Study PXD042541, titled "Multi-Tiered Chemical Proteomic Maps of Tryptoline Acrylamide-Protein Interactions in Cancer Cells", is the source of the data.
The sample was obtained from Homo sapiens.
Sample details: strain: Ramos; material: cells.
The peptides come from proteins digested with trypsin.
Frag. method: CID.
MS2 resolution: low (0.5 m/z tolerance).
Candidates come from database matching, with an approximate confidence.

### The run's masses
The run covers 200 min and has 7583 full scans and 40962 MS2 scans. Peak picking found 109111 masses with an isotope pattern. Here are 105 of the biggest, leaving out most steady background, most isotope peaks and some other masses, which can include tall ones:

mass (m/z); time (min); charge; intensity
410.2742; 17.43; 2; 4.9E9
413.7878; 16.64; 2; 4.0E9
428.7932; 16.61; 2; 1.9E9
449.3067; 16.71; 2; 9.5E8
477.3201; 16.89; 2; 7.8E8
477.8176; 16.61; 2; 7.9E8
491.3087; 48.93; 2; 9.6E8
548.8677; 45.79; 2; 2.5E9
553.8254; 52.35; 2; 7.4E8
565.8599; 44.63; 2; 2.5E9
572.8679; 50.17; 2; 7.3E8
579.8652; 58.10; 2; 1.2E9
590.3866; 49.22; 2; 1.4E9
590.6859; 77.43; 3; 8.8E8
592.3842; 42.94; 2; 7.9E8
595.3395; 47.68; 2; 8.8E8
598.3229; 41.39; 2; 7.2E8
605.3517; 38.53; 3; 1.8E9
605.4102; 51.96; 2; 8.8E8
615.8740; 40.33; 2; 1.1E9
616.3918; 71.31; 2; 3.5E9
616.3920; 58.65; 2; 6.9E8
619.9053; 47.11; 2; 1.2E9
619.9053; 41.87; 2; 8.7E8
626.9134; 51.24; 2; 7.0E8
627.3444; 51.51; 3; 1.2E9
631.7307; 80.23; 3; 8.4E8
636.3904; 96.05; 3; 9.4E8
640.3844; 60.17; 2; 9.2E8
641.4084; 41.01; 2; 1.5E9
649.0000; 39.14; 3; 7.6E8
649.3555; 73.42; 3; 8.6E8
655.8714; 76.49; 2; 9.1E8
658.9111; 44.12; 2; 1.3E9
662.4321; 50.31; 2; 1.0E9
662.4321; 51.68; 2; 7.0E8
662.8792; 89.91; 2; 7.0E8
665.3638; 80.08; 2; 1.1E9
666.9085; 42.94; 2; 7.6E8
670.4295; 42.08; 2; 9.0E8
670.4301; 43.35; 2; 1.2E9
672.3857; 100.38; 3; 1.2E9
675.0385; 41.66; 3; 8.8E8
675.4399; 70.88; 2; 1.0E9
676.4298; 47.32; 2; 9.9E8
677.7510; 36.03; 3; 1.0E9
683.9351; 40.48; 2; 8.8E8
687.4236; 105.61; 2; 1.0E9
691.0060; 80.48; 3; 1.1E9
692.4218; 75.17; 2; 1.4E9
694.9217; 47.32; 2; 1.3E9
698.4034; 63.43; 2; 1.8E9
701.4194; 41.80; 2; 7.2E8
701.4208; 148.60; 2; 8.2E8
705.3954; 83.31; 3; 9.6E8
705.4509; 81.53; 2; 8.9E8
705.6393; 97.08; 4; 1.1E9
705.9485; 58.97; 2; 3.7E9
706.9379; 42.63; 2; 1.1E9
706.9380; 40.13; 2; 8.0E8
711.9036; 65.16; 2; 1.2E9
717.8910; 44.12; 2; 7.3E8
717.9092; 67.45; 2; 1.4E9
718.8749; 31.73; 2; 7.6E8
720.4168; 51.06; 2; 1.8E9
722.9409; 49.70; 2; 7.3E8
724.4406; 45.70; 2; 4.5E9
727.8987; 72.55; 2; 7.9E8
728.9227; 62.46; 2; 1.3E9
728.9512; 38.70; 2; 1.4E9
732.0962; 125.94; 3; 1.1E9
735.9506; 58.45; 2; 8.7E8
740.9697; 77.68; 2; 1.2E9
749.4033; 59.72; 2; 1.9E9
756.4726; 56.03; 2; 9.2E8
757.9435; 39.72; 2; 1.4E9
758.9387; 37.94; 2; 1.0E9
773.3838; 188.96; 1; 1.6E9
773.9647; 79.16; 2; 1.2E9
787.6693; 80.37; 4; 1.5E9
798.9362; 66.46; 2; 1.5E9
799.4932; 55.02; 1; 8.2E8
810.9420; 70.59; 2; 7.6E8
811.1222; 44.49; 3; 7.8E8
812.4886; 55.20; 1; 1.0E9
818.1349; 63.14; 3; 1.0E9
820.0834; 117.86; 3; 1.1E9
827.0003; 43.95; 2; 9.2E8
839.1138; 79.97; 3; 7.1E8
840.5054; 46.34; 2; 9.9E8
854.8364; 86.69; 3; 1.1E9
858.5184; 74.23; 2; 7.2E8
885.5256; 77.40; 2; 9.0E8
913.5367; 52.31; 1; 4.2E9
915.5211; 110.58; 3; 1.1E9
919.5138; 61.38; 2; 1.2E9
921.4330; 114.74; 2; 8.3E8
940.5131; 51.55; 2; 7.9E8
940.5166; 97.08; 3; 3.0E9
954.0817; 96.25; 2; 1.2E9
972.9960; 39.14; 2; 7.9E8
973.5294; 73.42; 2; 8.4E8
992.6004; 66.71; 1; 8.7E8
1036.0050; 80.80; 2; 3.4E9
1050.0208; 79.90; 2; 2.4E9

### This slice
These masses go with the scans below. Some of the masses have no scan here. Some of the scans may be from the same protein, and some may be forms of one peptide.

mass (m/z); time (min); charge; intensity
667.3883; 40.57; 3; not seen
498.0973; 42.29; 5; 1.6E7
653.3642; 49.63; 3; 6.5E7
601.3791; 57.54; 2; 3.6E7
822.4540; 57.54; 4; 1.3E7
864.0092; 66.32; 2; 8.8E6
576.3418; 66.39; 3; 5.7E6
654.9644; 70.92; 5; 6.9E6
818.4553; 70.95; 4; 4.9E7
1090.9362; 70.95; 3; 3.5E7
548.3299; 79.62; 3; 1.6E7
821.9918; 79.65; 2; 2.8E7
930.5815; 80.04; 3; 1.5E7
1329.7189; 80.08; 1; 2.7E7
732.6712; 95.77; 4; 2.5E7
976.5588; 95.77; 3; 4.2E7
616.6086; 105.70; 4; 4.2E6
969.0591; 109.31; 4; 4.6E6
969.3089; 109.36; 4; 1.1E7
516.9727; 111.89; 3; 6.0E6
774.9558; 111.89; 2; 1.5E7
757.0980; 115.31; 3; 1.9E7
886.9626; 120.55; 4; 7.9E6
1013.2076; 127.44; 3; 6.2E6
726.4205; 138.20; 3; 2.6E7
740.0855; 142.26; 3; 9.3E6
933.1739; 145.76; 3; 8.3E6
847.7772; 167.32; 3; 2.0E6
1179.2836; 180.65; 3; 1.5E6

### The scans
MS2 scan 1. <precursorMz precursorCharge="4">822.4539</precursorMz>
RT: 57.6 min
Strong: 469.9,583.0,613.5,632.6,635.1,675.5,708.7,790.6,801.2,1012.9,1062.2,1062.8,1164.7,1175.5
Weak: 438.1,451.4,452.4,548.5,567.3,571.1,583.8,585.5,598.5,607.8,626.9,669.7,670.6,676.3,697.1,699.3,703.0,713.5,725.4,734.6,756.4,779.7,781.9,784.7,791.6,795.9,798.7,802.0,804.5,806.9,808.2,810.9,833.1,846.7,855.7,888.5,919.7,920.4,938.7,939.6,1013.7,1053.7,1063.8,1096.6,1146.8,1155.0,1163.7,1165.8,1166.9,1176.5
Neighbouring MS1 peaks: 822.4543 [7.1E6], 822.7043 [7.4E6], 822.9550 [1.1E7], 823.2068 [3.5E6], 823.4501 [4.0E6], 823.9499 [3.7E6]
Matches:
  (tmtpro)-VLRPQVTAVAQQNQGEVPEPQDM(ox)K(tmtpro)	99%
From: Cytoplasmic dynein 1 heavy chain 1 (DYNC1H1, Q14204)
Fragment ions: 451.4 -> y1 | 469.9 -> y5^2 | 583.0 -> y7^2 | 598.5 -> y2 | 632.6 -> y8^2 | 635.1 -> b9^2 | 670.6 -> b10^2 | 713.5 -> y3 | 734.6 -> b11^2 | 798.7 -> b12^2 | 855.7 -> b13^2 | 919.7 -> b14^2 | 938.7 -> y5 | 939.6 -> y5 M+1 | 1012.9 -> b16^2 | 1062.2 -> b17^2 | 1164.7 -> y7 | 1165.8 -> y7 M+1 | 1175.5 -> b19^2

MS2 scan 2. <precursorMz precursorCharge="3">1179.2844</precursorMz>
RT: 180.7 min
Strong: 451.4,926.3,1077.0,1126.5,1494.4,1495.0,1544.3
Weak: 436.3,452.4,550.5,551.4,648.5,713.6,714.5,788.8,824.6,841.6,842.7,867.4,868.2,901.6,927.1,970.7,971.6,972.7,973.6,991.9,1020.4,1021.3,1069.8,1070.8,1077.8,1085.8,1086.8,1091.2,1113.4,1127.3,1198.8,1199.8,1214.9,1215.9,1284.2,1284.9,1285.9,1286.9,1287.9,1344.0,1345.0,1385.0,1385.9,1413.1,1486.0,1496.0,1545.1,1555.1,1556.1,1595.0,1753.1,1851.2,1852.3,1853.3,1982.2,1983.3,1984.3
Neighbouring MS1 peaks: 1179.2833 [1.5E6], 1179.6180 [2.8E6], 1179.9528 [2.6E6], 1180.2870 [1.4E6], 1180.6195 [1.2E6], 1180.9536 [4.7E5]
Matches:
  (tmtpro)-MPDGPVALEESYSAVMGIVSEVEQYVK(tmtpro)	99%
From: Cytoplasmic dynein 1 heavy chain 1 (DYNC1H1, Q14204)
Fragment ions: 436.3 -> b1 | 451.4 -> y1 | 452.4 -> y1 M+1 | 550.5 -> y2 | 551.4 -> y2 M+1 | 648.5 -> b3 | 713.6 -> y3 | 714.5 -> y3 M+1 | 824.6 -> y4-NH3 | 841.6 -> y4 | 842.7 -> y4 M+1 | 901.6 -> b6 | 926.3 -> b15^2 | 970.7 -> y5 | 971.6 -> y5 M+1 | 1020.4 -> b17^2 | 1069.8 -> y6 | 1070.8 -> y6 M+1 | 1077.0 -> b18^2 | 1085.8 -> b8 | 1126.5 -> b19^2 | 1198.8 -> y7 | 1199.8 -> y7 M+1 | 1214.9 -> b9 | 1285.9 -> y8 | 1286.9 -> y8 M+1 | 1344.0 -> b10 | 1345.0 -> b10 M+1 | 1385.0 -> y9 | 1385.9 -> y9 M+1 | 1555.1 -> y11 | 1851.2 -> b15 | 1982.2 -> b16 | 1983.3 -> b16 M+1

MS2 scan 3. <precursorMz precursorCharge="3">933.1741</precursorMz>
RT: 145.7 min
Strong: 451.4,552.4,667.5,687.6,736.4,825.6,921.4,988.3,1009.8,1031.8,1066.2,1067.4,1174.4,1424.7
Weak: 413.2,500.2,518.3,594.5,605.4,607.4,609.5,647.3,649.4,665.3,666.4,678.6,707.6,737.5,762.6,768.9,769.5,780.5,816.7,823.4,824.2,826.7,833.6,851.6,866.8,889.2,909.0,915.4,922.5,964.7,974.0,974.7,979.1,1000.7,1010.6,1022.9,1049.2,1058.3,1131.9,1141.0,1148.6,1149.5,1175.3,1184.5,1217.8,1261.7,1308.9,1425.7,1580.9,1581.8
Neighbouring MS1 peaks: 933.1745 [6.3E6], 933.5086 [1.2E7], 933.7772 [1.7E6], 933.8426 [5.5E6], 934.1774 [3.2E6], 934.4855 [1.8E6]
Matches: no peptide assigned

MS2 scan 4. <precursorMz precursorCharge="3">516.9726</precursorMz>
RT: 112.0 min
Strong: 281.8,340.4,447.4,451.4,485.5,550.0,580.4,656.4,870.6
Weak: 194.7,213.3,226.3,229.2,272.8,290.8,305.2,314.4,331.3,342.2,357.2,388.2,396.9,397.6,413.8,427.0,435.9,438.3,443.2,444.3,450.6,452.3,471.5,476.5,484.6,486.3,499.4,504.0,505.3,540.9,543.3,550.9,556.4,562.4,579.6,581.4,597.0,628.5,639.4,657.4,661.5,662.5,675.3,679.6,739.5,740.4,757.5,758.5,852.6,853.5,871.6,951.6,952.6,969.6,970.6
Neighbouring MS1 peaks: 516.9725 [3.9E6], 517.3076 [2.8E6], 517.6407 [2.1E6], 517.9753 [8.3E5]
Matches:
  INEWLTLVEK(tmtpro)	99%
From: Cytoplasmic dynein 1 heavy chain 1 (DYNC1H1, Q14204)
Fragment ions: 226.3 -> y1^2 | 290.8 -> y2^2 | 340.4 -> y3^2 or b3-NH3 | 357.2 -> b3 | 396.9 -> y4^2 | 427.0 -> b7-H2O^2 | 435.9 -> b7^2 | 447.4 -> y5^2 | 451.4 -> y1 | 452.3 -> y1 M+1 | 485.5 -> b8^2 | 504.0 -> y6^2 | 540.9 -> b9-H2O^2 | 543.3 -> b4 | 550.0 -> b9^2 | 580.4 -> y2 | 581.4 -> y2 M+1 | 597.0 -> y7^2 | 656.4 -> b5 | 657.4 -> b5 M+1 | 679.6 -> y3 | 739.5 -> b6-H2O | 757.5 -> b6 | 758.5 -> b6 M+1 | 852.6 -> b7-H2O | 870.6 -> b7 | 871.6 -> b7 M+1 | 951.6 -> b8-H2O | 969.6 -> b8 | 970.6 -> b8 M+1

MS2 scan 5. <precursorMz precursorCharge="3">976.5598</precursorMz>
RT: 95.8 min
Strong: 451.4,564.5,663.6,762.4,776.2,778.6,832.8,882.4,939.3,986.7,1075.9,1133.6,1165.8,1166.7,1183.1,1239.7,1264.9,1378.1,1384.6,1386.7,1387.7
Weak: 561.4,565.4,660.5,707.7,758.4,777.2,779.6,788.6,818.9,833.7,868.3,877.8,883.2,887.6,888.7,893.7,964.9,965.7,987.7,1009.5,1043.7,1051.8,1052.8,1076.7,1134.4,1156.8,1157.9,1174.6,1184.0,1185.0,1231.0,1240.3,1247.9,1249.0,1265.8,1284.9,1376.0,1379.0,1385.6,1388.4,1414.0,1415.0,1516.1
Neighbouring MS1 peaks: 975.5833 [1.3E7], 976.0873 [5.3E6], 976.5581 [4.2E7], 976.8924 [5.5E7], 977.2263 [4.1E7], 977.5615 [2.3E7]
Matches:
  (tmtpro)-QQVQVVGLQEHLVNSADDVIK(tmtpro)	99%
From: Kinesin-like protein KIF2C (KIF2C, Q99661)
Fragment ions: 451.4 -> y1 | 561.4 -> b2 | 564.5 -> y2 | 565.4 -> y2 M+1 | 660.5 -> b3 | 663.6 -> y3 | 707.7 -> b10^2 | 776.2 -> b11^2 | 778.6 -> y4 | 779.6 -> y4 M+1 | 788.6 -> b4 | 832.8 -> b12^2 or y20^3 | 882.4 -> b13^2 | 887.6 -> b5 | 888.7 -> b5 M+1 | 893.7 -> y5 | 939.3 -> b14^2 | 986.7 -> b6 | 987.7 -> b6 M+1 | 1043.7 -> b7 | 1051.8 -> y7 | 1052.8 -> y7 M+1 | 1075.9 -> b17^2 | 1133.6 -> b18^2 | 1156.8 -> b8 | 1157.9 -> b8 M+1 | 1165.8 -> y8 | 1166.7 -> y8 M+1 | 1183.1 -> b19^2 | 1239.7 -> b20^2 | 1247.9 -> y9-NH3 | 1264.9 -> y9 | 1265.8 -> y9 M+1 | 1284.9 -> b9 | 1414.0 -> b10 | 1415.0 -> b10 M+1

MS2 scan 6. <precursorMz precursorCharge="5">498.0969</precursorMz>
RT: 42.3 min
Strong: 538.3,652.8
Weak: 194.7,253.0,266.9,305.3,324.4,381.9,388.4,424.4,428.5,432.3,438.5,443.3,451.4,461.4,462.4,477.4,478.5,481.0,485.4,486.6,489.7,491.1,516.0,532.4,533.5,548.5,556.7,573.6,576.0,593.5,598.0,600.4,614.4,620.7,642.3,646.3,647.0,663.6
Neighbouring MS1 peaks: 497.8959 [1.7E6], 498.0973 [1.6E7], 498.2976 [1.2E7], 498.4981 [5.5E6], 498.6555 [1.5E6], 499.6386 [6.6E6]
Matches:
  VK(tmtpro)DDIESLHDK(tmtpro)FK(tmtpro)	98%
From: Cytoplasmic dynein 1 heavy chain 1 (DYNC1H1, Q14204)
Fragment ions: 532.4 -> b2 | 533.5 -> b2 M+1 | 576.0 -> y9^3 | 598.0 -> y2 | 652.8 -> y11^3

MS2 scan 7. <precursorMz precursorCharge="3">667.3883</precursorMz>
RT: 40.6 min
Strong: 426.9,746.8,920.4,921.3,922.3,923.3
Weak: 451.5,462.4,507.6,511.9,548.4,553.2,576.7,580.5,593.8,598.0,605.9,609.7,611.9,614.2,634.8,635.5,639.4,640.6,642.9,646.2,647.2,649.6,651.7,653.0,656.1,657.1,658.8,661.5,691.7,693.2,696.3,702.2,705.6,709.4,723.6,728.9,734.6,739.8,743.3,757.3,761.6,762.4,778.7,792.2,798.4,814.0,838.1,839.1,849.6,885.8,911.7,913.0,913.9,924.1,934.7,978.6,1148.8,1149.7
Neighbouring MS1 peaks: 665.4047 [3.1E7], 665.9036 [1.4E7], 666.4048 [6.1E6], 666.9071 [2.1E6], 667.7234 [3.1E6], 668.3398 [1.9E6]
Matches:
  (tmtpro)-K(tmtpro)DAVEAYQLAQR	99%
From: Deubiquitinase MYSM1 (MYSM1, Q5VVJ2)
Fragment ions: 426.9 -> b2^2 | 462.4 -> b3^2 | 511.9 -> b4^2 | 611.9 -> b6^2 | 778.7 -> y6 | 814.0 -> b9^2 | 849.6 -> y7 or b10^2 | 978.6 -> y8 | 1148.8 -> y10 | 1149.7 -> y10 M+1

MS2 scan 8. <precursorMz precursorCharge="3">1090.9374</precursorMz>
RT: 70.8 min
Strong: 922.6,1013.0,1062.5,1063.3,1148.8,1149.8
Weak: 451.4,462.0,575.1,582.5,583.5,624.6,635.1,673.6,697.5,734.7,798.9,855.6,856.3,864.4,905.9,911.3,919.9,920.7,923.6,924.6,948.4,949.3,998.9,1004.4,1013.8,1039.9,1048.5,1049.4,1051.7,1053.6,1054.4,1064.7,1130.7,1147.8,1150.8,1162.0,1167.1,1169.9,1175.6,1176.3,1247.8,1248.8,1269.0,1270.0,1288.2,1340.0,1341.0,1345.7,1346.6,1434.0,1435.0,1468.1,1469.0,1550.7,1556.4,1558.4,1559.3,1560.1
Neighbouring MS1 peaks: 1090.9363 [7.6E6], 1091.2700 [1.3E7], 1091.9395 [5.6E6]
Against scan 1, this peptide measures about 16.00 Da lighter. The peaks in common include that scan's b11^2, b12^2, b13^2, b14^2, b16^2, b17^2, b19^2 and y1. Moved by the same mass, divided by the ion's charge: that scan's y2 to 582.5, y3 to 697.5, y5 to 922.6, y5^2 to 462.0, y7 to 1148.8.
Matches:
  (tmtpro)-VLRPQVTAVAQQNQGEVPEPQDMK(tmtpro)	99%
From: Cytoplasmic dynein 1 heavy chain 1 (DYNC1H1, Q14204)
Fragment ions: 451.4 -> y1 | 462.0 -> y5^2 | 575.1 -> y7^2 | 582.5 -> y2 | 583.5 -> y2 M+1 | 624.6 -> y8^2 | 635.1 -> b9^2 | 673.6 -> b3 | 697.5 -> y3 | 734.7 -> b11^2 | 798.9 -> b12^2 | 855.6 -> b13^2 | 919.9 -> b14^2 | 922.6 -> y5 | 923.6 -> y5 M+1 | 1013.0 -> b16^2 | 1062.5 -> b17^2 | 1148.8 -> y7 | 1149.8 -> y7 M+1 | 1169.9 -> b8 | 1175.6 -> b19^2 | 1247.8 -> y8 | 1248.8 -> y8 M+1 | 1269.0 -> b9 | 1270.0 -> b9 M+1 | 1340.0 -> b10 | 1341.0 -> b10 M+1 | 1345.7 -> b22^2 | 1434.0 -> y10 | 1468.1 -> b11 | 1469.0 -> b11 M+1

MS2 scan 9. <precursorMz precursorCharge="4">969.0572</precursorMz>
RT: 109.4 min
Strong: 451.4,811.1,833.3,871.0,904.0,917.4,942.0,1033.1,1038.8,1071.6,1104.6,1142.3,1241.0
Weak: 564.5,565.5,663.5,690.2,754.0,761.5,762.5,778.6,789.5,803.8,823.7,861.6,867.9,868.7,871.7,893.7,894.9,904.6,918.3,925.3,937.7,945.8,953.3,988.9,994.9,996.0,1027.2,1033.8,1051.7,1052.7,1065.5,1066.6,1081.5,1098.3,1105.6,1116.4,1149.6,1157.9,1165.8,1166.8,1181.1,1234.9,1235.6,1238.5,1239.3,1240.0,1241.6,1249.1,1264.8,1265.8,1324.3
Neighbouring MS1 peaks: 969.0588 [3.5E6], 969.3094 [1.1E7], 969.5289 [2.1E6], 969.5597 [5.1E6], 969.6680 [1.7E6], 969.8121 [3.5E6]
Relative to scan 5, the neutral mass is about 945.54 Da heavier. Shared peaks include scan 5's y1, y2, y3, y4, y5, y7, y8 and y9. Moved by the same mass, divided by the ion's charge: that scan's b11^2 to 1249.1 (b17^2 here).
Matches:
  (tmtpro)-VLEDGK(tmtpro)QQVQVVGLQEHLVNSADDVIK(tmtpro)	99%
From: Kinesin-like protein KIF2C (KIF2C, Q99661)
Fragment ions: 451.4 -> y1 | 564.5 -> y2 | 565.5 -> y2 M+1 | 663.5 -> y3 | 690.2 -> b7^2 | 754.0 -> b8^2 | 761.5 -> b4 | 762.5 -> b4 M+1 | 778.6 -> y4 | 803.8 -> b9^2 | 867.9 -> b10^2 | 871.0 -> b18^3 | 893.7 -> y5 | 904.0 -> b19^3 | 917.4 -> b11^2 | 942.0 -> b20^3 | 1051.7 -> y7 | 1165.8 -> y8 | 1166.8 -> y8 M+1 | 1249.1 -> b17^2 | 1264.8 -> y9 | 1265.8 -> y9 M+1

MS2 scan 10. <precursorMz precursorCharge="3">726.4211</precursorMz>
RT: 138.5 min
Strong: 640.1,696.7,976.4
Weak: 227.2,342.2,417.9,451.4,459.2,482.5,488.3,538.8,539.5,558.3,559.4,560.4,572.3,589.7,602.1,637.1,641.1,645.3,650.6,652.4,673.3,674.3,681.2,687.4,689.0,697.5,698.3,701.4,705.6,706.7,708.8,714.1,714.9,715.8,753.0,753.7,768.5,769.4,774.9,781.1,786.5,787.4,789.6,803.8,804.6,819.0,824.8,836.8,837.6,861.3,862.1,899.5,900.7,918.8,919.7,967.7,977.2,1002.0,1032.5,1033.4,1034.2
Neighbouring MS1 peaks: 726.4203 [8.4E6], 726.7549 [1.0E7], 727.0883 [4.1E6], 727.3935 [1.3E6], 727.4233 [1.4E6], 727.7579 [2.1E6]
Matches:
  ILDDDTIITTLENLK(tmtpro)R	99%
From: Cytoplasmic dynein 1 heavy chain 1 (DYNC1H1, Q14204)
Fragment ions: 227.2 -> b2 | 417.9 -> y4^2 | 482.5 -> y5^2 | 538.8 -> y6^2 | 589.7 -> y7^2 | 640.1 -> y8^2 | 673.3 -> b6 | 674.3 -> b6 M+1 | 696.7 -> y9^2 | 753.0 -> y10^2 | 768.5 -> b7-H2O | 769.4 -> b7-H2O M+1 | 786.5 -> b7 | 787.4 -> b7 M+1 | 803.8 -> y11^2 | 861.3 -> y12^2 | 918.8 -> y13^2 | 976.4 -> y14^2 | 1032.5 -> y15^2

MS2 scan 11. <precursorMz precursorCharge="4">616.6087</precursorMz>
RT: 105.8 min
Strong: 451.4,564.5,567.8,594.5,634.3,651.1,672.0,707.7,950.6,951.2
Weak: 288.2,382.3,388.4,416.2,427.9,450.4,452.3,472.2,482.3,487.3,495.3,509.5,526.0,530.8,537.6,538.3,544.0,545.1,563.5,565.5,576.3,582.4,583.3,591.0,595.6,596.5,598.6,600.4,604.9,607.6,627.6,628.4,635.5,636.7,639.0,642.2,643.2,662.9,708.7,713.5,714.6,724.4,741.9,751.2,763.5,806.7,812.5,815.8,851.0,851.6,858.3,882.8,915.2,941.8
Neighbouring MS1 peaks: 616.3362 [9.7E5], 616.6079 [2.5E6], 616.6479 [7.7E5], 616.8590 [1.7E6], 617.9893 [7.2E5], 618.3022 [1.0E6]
Matches:
  YK(tmtpro)EEYAVLISEAQAIK(tmtpro)	99%
From: Cytoplasmic dynein 1 heavy chain 1 (DYNC1H1, Q14204)
Fragment ions: 451.4 -> y1 | 452.3 -> y1 M+1 | 545.1 -> b6^2 | 564.5 -> y2 | 565.5 -> y2 M+1 | 582.4 -> y8^2 | 594.5 -> b7^2 | 639.0 -> y9^2 | 651.1 -> b8^2 | 707.7 -> b9^2 | 751.2 -> b10^2 | 763.5 -> y4 | 806.7 -> b11-H2O^2 | 915.2 -> b13^2 | 950.6 -> b14^2

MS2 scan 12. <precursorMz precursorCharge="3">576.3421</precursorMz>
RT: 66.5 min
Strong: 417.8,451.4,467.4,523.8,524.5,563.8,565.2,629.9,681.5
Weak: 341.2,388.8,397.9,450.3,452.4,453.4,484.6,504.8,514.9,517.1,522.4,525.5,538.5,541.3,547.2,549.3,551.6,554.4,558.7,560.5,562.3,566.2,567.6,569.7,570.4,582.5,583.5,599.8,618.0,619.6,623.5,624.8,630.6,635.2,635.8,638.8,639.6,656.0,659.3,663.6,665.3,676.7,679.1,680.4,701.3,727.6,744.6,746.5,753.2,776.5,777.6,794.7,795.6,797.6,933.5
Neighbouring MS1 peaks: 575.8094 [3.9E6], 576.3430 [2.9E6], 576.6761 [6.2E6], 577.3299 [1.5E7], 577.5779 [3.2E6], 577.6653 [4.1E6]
Matches:
  (tmtpro)-C(cam)QALGVITEK(tmtpro)	99%
From: GTPase Era, mitochondrial (ERAL1, O75616)
Fragment ions: 397.9 -> y4^2 | 417.8 -> b5^2 | 451.4 -> y1 | 452.4 -> y1 M+1 | 467.4 -> b6^2 | 514.9 -> b7-H2O^2 | 523.8 -> b7^2 | 562.3 -> y2-H2O | 565.2 -> a2 or b8-H2O^2 | 570.4 -> parent-H2O^3 | 629.9 -> b9-H2O^2 | 638.8 -> b9^2 | 681.5 -> y3 | 776.5 -> y4-H2O | 794.7 -> y4 | 795.6 -> y4 M+1 | 933.5 -> b6

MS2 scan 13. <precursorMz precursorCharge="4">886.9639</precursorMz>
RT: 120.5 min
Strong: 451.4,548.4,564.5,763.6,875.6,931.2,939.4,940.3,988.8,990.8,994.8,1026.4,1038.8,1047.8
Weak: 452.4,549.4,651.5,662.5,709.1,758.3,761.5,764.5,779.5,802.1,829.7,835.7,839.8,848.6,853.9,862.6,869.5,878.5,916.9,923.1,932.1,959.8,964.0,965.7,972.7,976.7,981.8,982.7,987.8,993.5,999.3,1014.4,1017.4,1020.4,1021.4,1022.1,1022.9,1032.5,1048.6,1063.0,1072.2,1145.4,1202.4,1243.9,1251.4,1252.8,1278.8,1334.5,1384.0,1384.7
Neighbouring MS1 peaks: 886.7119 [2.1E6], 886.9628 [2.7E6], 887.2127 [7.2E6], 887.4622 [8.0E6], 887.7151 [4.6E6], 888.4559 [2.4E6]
Matches:
  SRQELEQHSVDTASTSDAVTFITYVQSLK(tmtpro)	99%
From: Cytoplasmic dynein 1 heavy chain 1 (DYNC1H1, Q14204)
Fragment ions: 451.4 -> y1 | 452.4 -> y1 M+1 | 548.4 -> b9^2 | 564.5 -> y2 | 651.5 -> y3 | 761.5 -> y4-H2O | 779.5 -> y4 | 835.7 -> b15^2 or b23^3 | 878.5 -> y5 | 923.1 -> b25^3 | 965.7 -> b26^3 | 988.8 -> y15^2 or b27-H2O^3 | 994.8 -> b27^3 | 1032.5 -> y16^2 or b28^3 | 1063.0 -> b20-H2O^2 | 1072.2 -> b20^2 | 1145.4 -> b21^2 | 1202.4 -> b22^2 | 1243.9 -> b23-H2O^2 | 1252.8 -> b23^2 | 1334.5 -> b24^2 | 1384.0 -> b25^2

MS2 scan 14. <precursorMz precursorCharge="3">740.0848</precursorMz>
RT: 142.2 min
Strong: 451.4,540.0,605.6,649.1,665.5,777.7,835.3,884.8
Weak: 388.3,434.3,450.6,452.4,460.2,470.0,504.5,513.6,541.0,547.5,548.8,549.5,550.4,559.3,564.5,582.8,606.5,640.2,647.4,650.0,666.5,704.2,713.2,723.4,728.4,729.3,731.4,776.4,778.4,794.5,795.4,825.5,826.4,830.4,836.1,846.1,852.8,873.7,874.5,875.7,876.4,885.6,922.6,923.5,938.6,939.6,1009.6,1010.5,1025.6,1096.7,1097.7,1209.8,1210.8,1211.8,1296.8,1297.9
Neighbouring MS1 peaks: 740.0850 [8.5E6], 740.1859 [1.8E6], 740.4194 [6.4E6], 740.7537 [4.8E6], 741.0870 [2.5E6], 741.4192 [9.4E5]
Matches:
  (tmtpro)-EIFMLSALSQEDVK(tmtpro)	99%
From: GTPase Era, mitochondrial (ERAL1, O75616)
Fragment ions: 451.4 -> y1 | 452.4 -> y1 M+1 | 470.0 -> b5^2 | 540.0 -> b7-H2O^2 | 547.5 -> b2 | 548.8 -> b7^2 | 550.4 -> y2 | 605.6 -> b8^2 | 647.4 -> y3-H2O | 649.1 -> b9^2 | 665.5 -> y3 | 704.2 -> b10-H2O^2 | 713.2 -> b10^2 | 776.4 -> y4-H2O | 777.7 -> b11^2 | 794.5 -> y4 | 795.4 -> y4 M+1 | 825.5 -> b4 | 835.3 -> b12^2 | 884.8 -> b13^2 | 922.6 -> y5 | 923.5 -> y5 M+1 | 938.6 -> b5 | 939.6 -> b5 M+1 | 1009.6 -> y6 | 1010.5 -> y6 M+1 | 1025.6 -> b6 | 1096.7 -> b7 | 1097.7 -> b7 M+1 | 1209.8 -> b8 | 1210.8 -> b8 M+1 | 1296.8 -> b9 | 1297.9 -> b9 M+1

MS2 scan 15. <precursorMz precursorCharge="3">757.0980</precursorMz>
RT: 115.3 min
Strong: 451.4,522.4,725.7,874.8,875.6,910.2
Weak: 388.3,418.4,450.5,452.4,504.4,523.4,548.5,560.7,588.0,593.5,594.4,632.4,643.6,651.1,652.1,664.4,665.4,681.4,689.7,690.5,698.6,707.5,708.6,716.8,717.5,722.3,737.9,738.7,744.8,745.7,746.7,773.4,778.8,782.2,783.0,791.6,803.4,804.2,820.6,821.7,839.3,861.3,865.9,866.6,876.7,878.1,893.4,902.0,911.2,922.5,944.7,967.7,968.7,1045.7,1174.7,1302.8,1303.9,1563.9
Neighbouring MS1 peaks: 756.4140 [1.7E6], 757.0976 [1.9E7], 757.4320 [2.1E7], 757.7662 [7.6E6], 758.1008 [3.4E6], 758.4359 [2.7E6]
Matches: unidentified

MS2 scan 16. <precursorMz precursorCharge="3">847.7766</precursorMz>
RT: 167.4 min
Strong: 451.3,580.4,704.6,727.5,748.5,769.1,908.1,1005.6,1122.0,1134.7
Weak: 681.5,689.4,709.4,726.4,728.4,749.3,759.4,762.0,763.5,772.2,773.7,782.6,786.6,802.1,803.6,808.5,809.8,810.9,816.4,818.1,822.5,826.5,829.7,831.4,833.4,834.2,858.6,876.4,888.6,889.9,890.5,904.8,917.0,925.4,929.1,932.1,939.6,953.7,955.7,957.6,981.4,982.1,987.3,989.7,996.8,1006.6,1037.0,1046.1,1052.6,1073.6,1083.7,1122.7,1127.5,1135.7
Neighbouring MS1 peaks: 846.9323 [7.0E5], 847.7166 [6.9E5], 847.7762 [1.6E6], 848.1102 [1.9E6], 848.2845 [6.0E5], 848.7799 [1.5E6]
Matches:
  FEVQQMLEEPQWGLVFEK(tmtpro)	99%
From: Deubiquitinase MYSM1 (MYSM1, Q5VVJ2)
Fragment ions: 451.3 -> y1 | 580.4 -> y2 | 704.6 -> y9^2 | 709.4 -> y3-H2O | 727.5 -> y3 | 728.4 -> y3 M+1 | 763.5 -> b6 | 769.1 -> y10^2 | 773.7 -> b12^2 | 802.1 -> b13^2 | 808.5 -> y4-H2O | 826.5 -> y4 | 858.6 -> b14^2 | 876.4 -> b7 | 908.1 -> b15^2 | 939.6 -> y5 | 955.7 -> y13^2 | 981.4 -> b16^2 | 996.8 -> y6 | 1005.6 -> b8 | 1006.6 -> b8 M+1 | 1037.0 -> b17-H2O^2 | 1046.1 -> b17^2 | 1083.7 -> y15^2 | 1134.7 -> b9 | 1135.7 -> b9 M+1

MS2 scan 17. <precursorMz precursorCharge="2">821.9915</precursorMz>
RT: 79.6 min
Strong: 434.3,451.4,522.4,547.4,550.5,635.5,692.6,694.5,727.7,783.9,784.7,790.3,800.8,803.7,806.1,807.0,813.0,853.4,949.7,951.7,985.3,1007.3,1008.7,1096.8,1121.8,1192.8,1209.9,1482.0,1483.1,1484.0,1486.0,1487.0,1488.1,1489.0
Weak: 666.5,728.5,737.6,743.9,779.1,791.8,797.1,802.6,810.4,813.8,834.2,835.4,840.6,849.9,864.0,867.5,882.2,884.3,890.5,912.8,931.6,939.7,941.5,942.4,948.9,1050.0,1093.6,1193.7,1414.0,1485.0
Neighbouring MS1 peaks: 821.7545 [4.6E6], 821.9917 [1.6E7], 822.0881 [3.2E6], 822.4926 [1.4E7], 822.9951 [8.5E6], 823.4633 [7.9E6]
Matches:
  (tmtpro)-ELFEQGLAK(tmtpro)	99%
From: Deubiquitinase MYSM1 (MYSM1, Q5VVJ2)
Fragment ions: 434.3 -> b1 | 451.4 -> y1 | 522.4 -> y2 | 547.4 -> b2 | 635.5 -> y3 | 666.5 -> a3 | 692.6 -> y4 | 694.5 -> b3 | 813.0 -> parent-H2O^2 | 931.6 -> y6-H2O | 949.7 -> y6 | 951.7 -> b5 | 1008.7 -> b6 | 1096.8 -> y7 | 1121.8 -> b7 | 1192.8 -> b8 | 1193.7 -> b8 M+1 | 1209.9 -> y8

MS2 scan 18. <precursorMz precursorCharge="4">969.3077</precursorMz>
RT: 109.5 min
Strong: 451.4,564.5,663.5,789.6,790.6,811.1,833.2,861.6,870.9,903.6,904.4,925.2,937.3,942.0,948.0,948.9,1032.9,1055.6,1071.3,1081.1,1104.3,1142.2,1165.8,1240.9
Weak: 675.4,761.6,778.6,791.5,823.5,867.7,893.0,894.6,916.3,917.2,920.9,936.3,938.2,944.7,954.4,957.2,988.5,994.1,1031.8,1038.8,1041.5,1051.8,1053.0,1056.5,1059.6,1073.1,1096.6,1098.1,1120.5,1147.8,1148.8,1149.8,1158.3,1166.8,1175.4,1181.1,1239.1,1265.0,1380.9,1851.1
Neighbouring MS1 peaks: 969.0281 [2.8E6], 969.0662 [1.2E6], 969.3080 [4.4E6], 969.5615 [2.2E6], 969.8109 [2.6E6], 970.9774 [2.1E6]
Matches:
  (tmtpro)-VLEDGK(tmtpro)QQVQVVGLQEHLVNSADDVIK(tmtpro) with an M+1 precursor	75%
From: Kinesin-like protein KIF2C (KIF2C, Q99661), if the peptide is right
Fragment ions: 451.4 -> y1 | 564.5 -> y2 | 663.5 -> y3 | 761.6 -> b4 or y4-NH3 | 778.6 -> y4 | 833.2 -> b17^3 | 867.7 -> b10^2 | 870.9 -> b18^3 | 903.6 -> b19^3 | 917.2 -> b11^2 | 1032.9 -> b23^3 | 1051.8 -> y7 or b14^2 | 1104.3 -> b25^3 | 1147.8 -> y8-H2O | 1148.8 -> y8-H2O M+1 | 1165.8 -> y8 | 1166.8 -> y8 M+1 | 1175.4 -> y19-H2O^2 | 1265.0 -> y9

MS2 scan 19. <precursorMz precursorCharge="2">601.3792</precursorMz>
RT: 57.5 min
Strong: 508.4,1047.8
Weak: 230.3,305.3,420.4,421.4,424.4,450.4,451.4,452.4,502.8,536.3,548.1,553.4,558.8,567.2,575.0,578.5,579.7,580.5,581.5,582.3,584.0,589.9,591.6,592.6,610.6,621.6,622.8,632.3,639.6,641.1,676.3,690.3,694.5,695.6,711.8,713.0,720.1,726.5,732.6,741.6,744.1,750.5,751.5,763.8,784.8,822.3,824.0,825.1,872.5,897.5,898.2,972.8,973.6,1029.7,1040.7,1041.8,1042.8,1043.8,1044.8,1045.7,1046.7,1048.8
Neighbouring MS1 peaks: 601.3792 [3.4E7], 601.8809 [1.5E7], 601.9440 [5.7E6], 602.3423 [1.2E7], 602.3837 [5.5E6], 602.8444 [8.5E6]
Matches: no confident match

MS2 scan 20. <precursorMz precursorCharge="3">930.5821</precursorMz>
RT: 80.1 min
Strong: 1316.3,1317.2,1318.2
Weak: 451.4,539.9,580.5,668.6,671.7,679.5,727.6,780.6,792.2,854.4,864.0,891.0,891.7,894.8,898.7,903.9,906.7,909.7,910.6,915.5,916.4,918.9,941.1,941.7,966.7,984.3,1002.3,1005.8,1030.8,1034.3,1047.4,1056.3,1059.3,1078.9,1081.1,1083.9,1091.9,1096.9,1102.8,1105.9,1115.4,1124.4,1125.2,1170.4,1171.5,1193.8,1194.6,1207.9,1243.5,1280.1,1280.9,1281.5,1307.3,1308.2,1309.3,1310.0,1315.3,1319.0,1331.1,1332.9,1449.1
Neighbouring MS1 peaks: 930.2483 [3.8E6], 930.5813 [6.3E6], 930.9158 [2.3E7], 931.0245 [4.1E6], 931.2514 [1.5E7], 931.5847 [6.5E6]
Matches:
  (tmtpro)-VK(tmtpro)LEEQLK(tmtpro)ETVEK(tmtpro)	99%
From: GrpE protein homolog 1, mitochondrial (GRPEL1, Q9HAV7)
Fragment ions: 451.4 -> y1 | 539.9 -> b4^2 | 580.5 -> y2 | 668.6 -> b6^2 | 671.7 -> y6^2 | 679.5 -> y3 | 780.6 -> y4 | 792.2 -> y8^2 | 909.7 -> y5 | 910.6 -> y5 M+1 | 941.1 -> b8^2 | 1005.8 -> b9^2 | 1056.3 -> b10^2 | 1078.9 -> b4 | 1096.9 -> b11-H2O^2 | 1105.9 -> b11^2 | 1170.4 -> b12^2 | 1193.8 -> y12^2 | 1207.9 -> b5 | 1449.1 -> b7

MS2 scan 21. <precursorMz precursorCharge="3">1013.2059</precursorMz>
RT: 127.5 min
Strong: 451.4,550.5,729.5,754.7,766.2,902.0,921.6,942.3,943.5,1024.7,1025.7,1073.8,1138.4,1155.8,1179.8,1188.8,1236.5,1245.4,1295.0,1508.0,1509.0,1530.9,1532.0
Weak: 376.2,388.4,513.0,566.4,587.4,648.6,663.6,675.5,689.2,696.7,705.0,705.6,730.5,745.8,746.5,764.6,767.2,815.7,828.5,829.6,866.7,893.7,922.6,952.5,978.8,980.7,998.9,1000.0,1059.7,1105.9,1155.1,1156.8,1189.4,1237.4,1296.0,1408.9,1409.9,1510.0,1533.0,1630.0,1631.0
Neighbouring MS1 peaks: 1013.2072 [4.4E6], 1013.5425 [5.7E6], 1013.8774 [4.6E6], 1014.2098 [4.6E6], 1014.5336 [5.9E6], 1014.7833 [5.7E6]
Matches:
  MDLEK(tmtpro)PNYIVPDYMPVVYDK(tmtpro)	99%
From: Cytoplasmic dynein 1 heavy chain 1 (DYNC1H1, Q14204)
Fragment ions: 451.4 -> y1 | 513.0 -> y6^2 | 566.4 -> y2 | 648.6 -> b8^2 | 705.0 -> b9^2 | 729.5 -> y3 | 730.5 -> y3 M+1 | 754.7 -> b10^2 | 766.2 -> y10^2 | 815.7 -> y11^2 | 828.5 -> y4 | 829.6 -> y4 M+1 | 893.7 -> y17^3 or a5 | 921.6 -> b5 | 922.6 -> b5 M+1 | 942.3 -> b13^2 | 1024.7 -> y6 | 1025.7 -> y6 M+1 | 1105.9 -> b16^2 | 1155.1 -> b17^2 | 1155.8 -> y7 | 1156.8 -> y7 M+1 | 1236.5 -> b18^2 | 1408.9 -> b9 | 1409.9 -> b9 M+1 | 1508.0 -> b10 | 1509.0 -> b10 M+1 | 1530.9 -> y10 | 1532.0 -> y10 M+1 | 1630.0 -> y11 | 1631.0 -> y11 M+1

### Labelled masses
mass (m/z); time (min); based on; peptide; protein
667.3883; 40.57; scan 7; (tmtpro)-K(tmtpro)DAVEAYQLAQR; MYSM1
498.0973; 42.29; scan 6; VK(tmtpro)DDIESLHDK(tmtpro)FK(tmtpro); DYNC1H1
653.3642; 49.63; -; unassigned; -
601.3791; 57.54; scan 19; unassigned; -
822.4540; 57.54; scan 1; (tmtpro)-VLRPQVTAVAQQNQGEVPEPQDM(ox)K(tmtpro); DYNC1H1
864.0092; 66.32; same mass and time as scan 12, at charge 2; (tmtpro)-C(cam)QALGVITEK(tmtpro); ERAL1
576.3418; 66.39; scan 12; (tmtpro)-C(cam)QALGVITEK(tmtpro); ERAL1
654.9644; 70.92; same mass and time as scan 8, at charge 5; (tmtpro)-VLRPQVTAVAQQNQGEVPEPQDMK(tmtpro); DYNC1H1
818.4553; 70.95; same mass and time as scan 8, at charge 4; (tmtpro)-VLRPQVTAVAQQNQGEVPEPQDMK(tmtpro); DYNC1H1
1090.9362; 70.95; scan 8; (tmtpro)-VLRPQVTAVAQQNQGEVPEPQDMK(tmtpro); DYNC1H1
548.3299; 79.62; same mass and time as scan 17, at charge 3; (tmtpro)-ELFEQGLAK(tmtpro); MYSM1
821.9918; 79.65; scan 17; (tmtpro)-ELFEQGLAK(tmtpro); MYSM1
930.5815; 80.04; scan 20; (tmtpro)-VK(tmtpro)LEEQLK(tmtpro)ETVEK(tmtpro); GRPEL1
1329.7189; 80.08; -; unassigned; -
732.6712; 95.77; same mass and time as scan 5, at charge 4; (tmtpro)-QQVQVVGLQEHLVNSADDVIK(tmtpro); KIF2C
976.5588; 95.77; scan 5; (tmtpro)-QQVQVVGLQEHLVNSADDVIK(tmtpro); KIF2C
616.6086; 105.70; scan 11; YK(tmtpro)EEYAVLISEAQAIK(tmtpro); DYNC1H1
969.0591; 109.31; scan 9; (tmtpro)-VLEDGK(tmtpro)QQVQVVGLQEHLVNSADDVIK(tmtpro); KIF2C
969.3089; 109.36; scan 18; (tmtpro)-VLEDGK(tmtpro)QQVQVVGLQEHLVNSADDVIK(tmtpro) with an M+1 precursor (uncertain); KIF2C, if the peptide is right
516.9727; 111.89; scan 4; INEWLTLVEK(tmtpro); DYNC1H1
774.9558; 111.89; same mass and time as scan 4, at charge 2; INEWLTLVEK(tmtpro); DYNC1H1
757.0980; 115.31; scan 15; unassigned; -
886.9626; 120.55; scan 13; SRQELEQHSVDTASTSDAVTFITYVQSLK(tmtpro); DYNC1H1
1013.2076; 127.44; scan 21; MDLEK(tmtpro)PNYIVPDYMPVVYDK(tmtpro); DYNC1H1
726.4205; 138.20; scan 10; ILDDDTIITTLENLK(tmtpro)R; DYNC1H1
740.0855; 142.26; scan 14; (tmtpro)-EIFMLSALSQEDVK(tmtpro); ERAL1
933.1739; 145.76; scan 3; unassigned; -
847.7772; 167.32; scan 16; FEVQQMLEEPQWGLVFEK(tmtpro); MYSM1
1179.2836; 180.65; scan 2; (tmtpro)-MPDGPVALEESYSAVMGIVSEVEQYVK(tmtpro); DYNC1H1

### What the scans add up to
- Scans 1, 2, 4, 6, 8, 10, 11, 13 and 21: 8 peptides of Cytoplasmic dynein 1 heavy chain 1 (DYNC1H1, Q14204). These scans cover residues 483-506, 612-624, 1026-1052, 1149-1177, 1698-1707, 3113-3132, 3447-3462 and 3760-3775 of its 4646 residues.
- Scans 5 and 9: 2 peptides of Kinesin-like protein KIF2C (KIF2C, Q99661). These scans cover residues 421-447 of its 725 residues. Scan 18 may belong here too.
- Scans 7, 16 and 17: 3 peptides of Deubiquitinase MYSM1 (MYSM1, Q5VVJ2). These scans cover residues 127-135, 483-494 and 727-744 of its 828 residues.
- Scans 12 and 14: 2 peptides of GTPase Era, mitochondrial (ERAL1, O75616). These scans cover residues 150-159 and 304-317 of its 437 residues.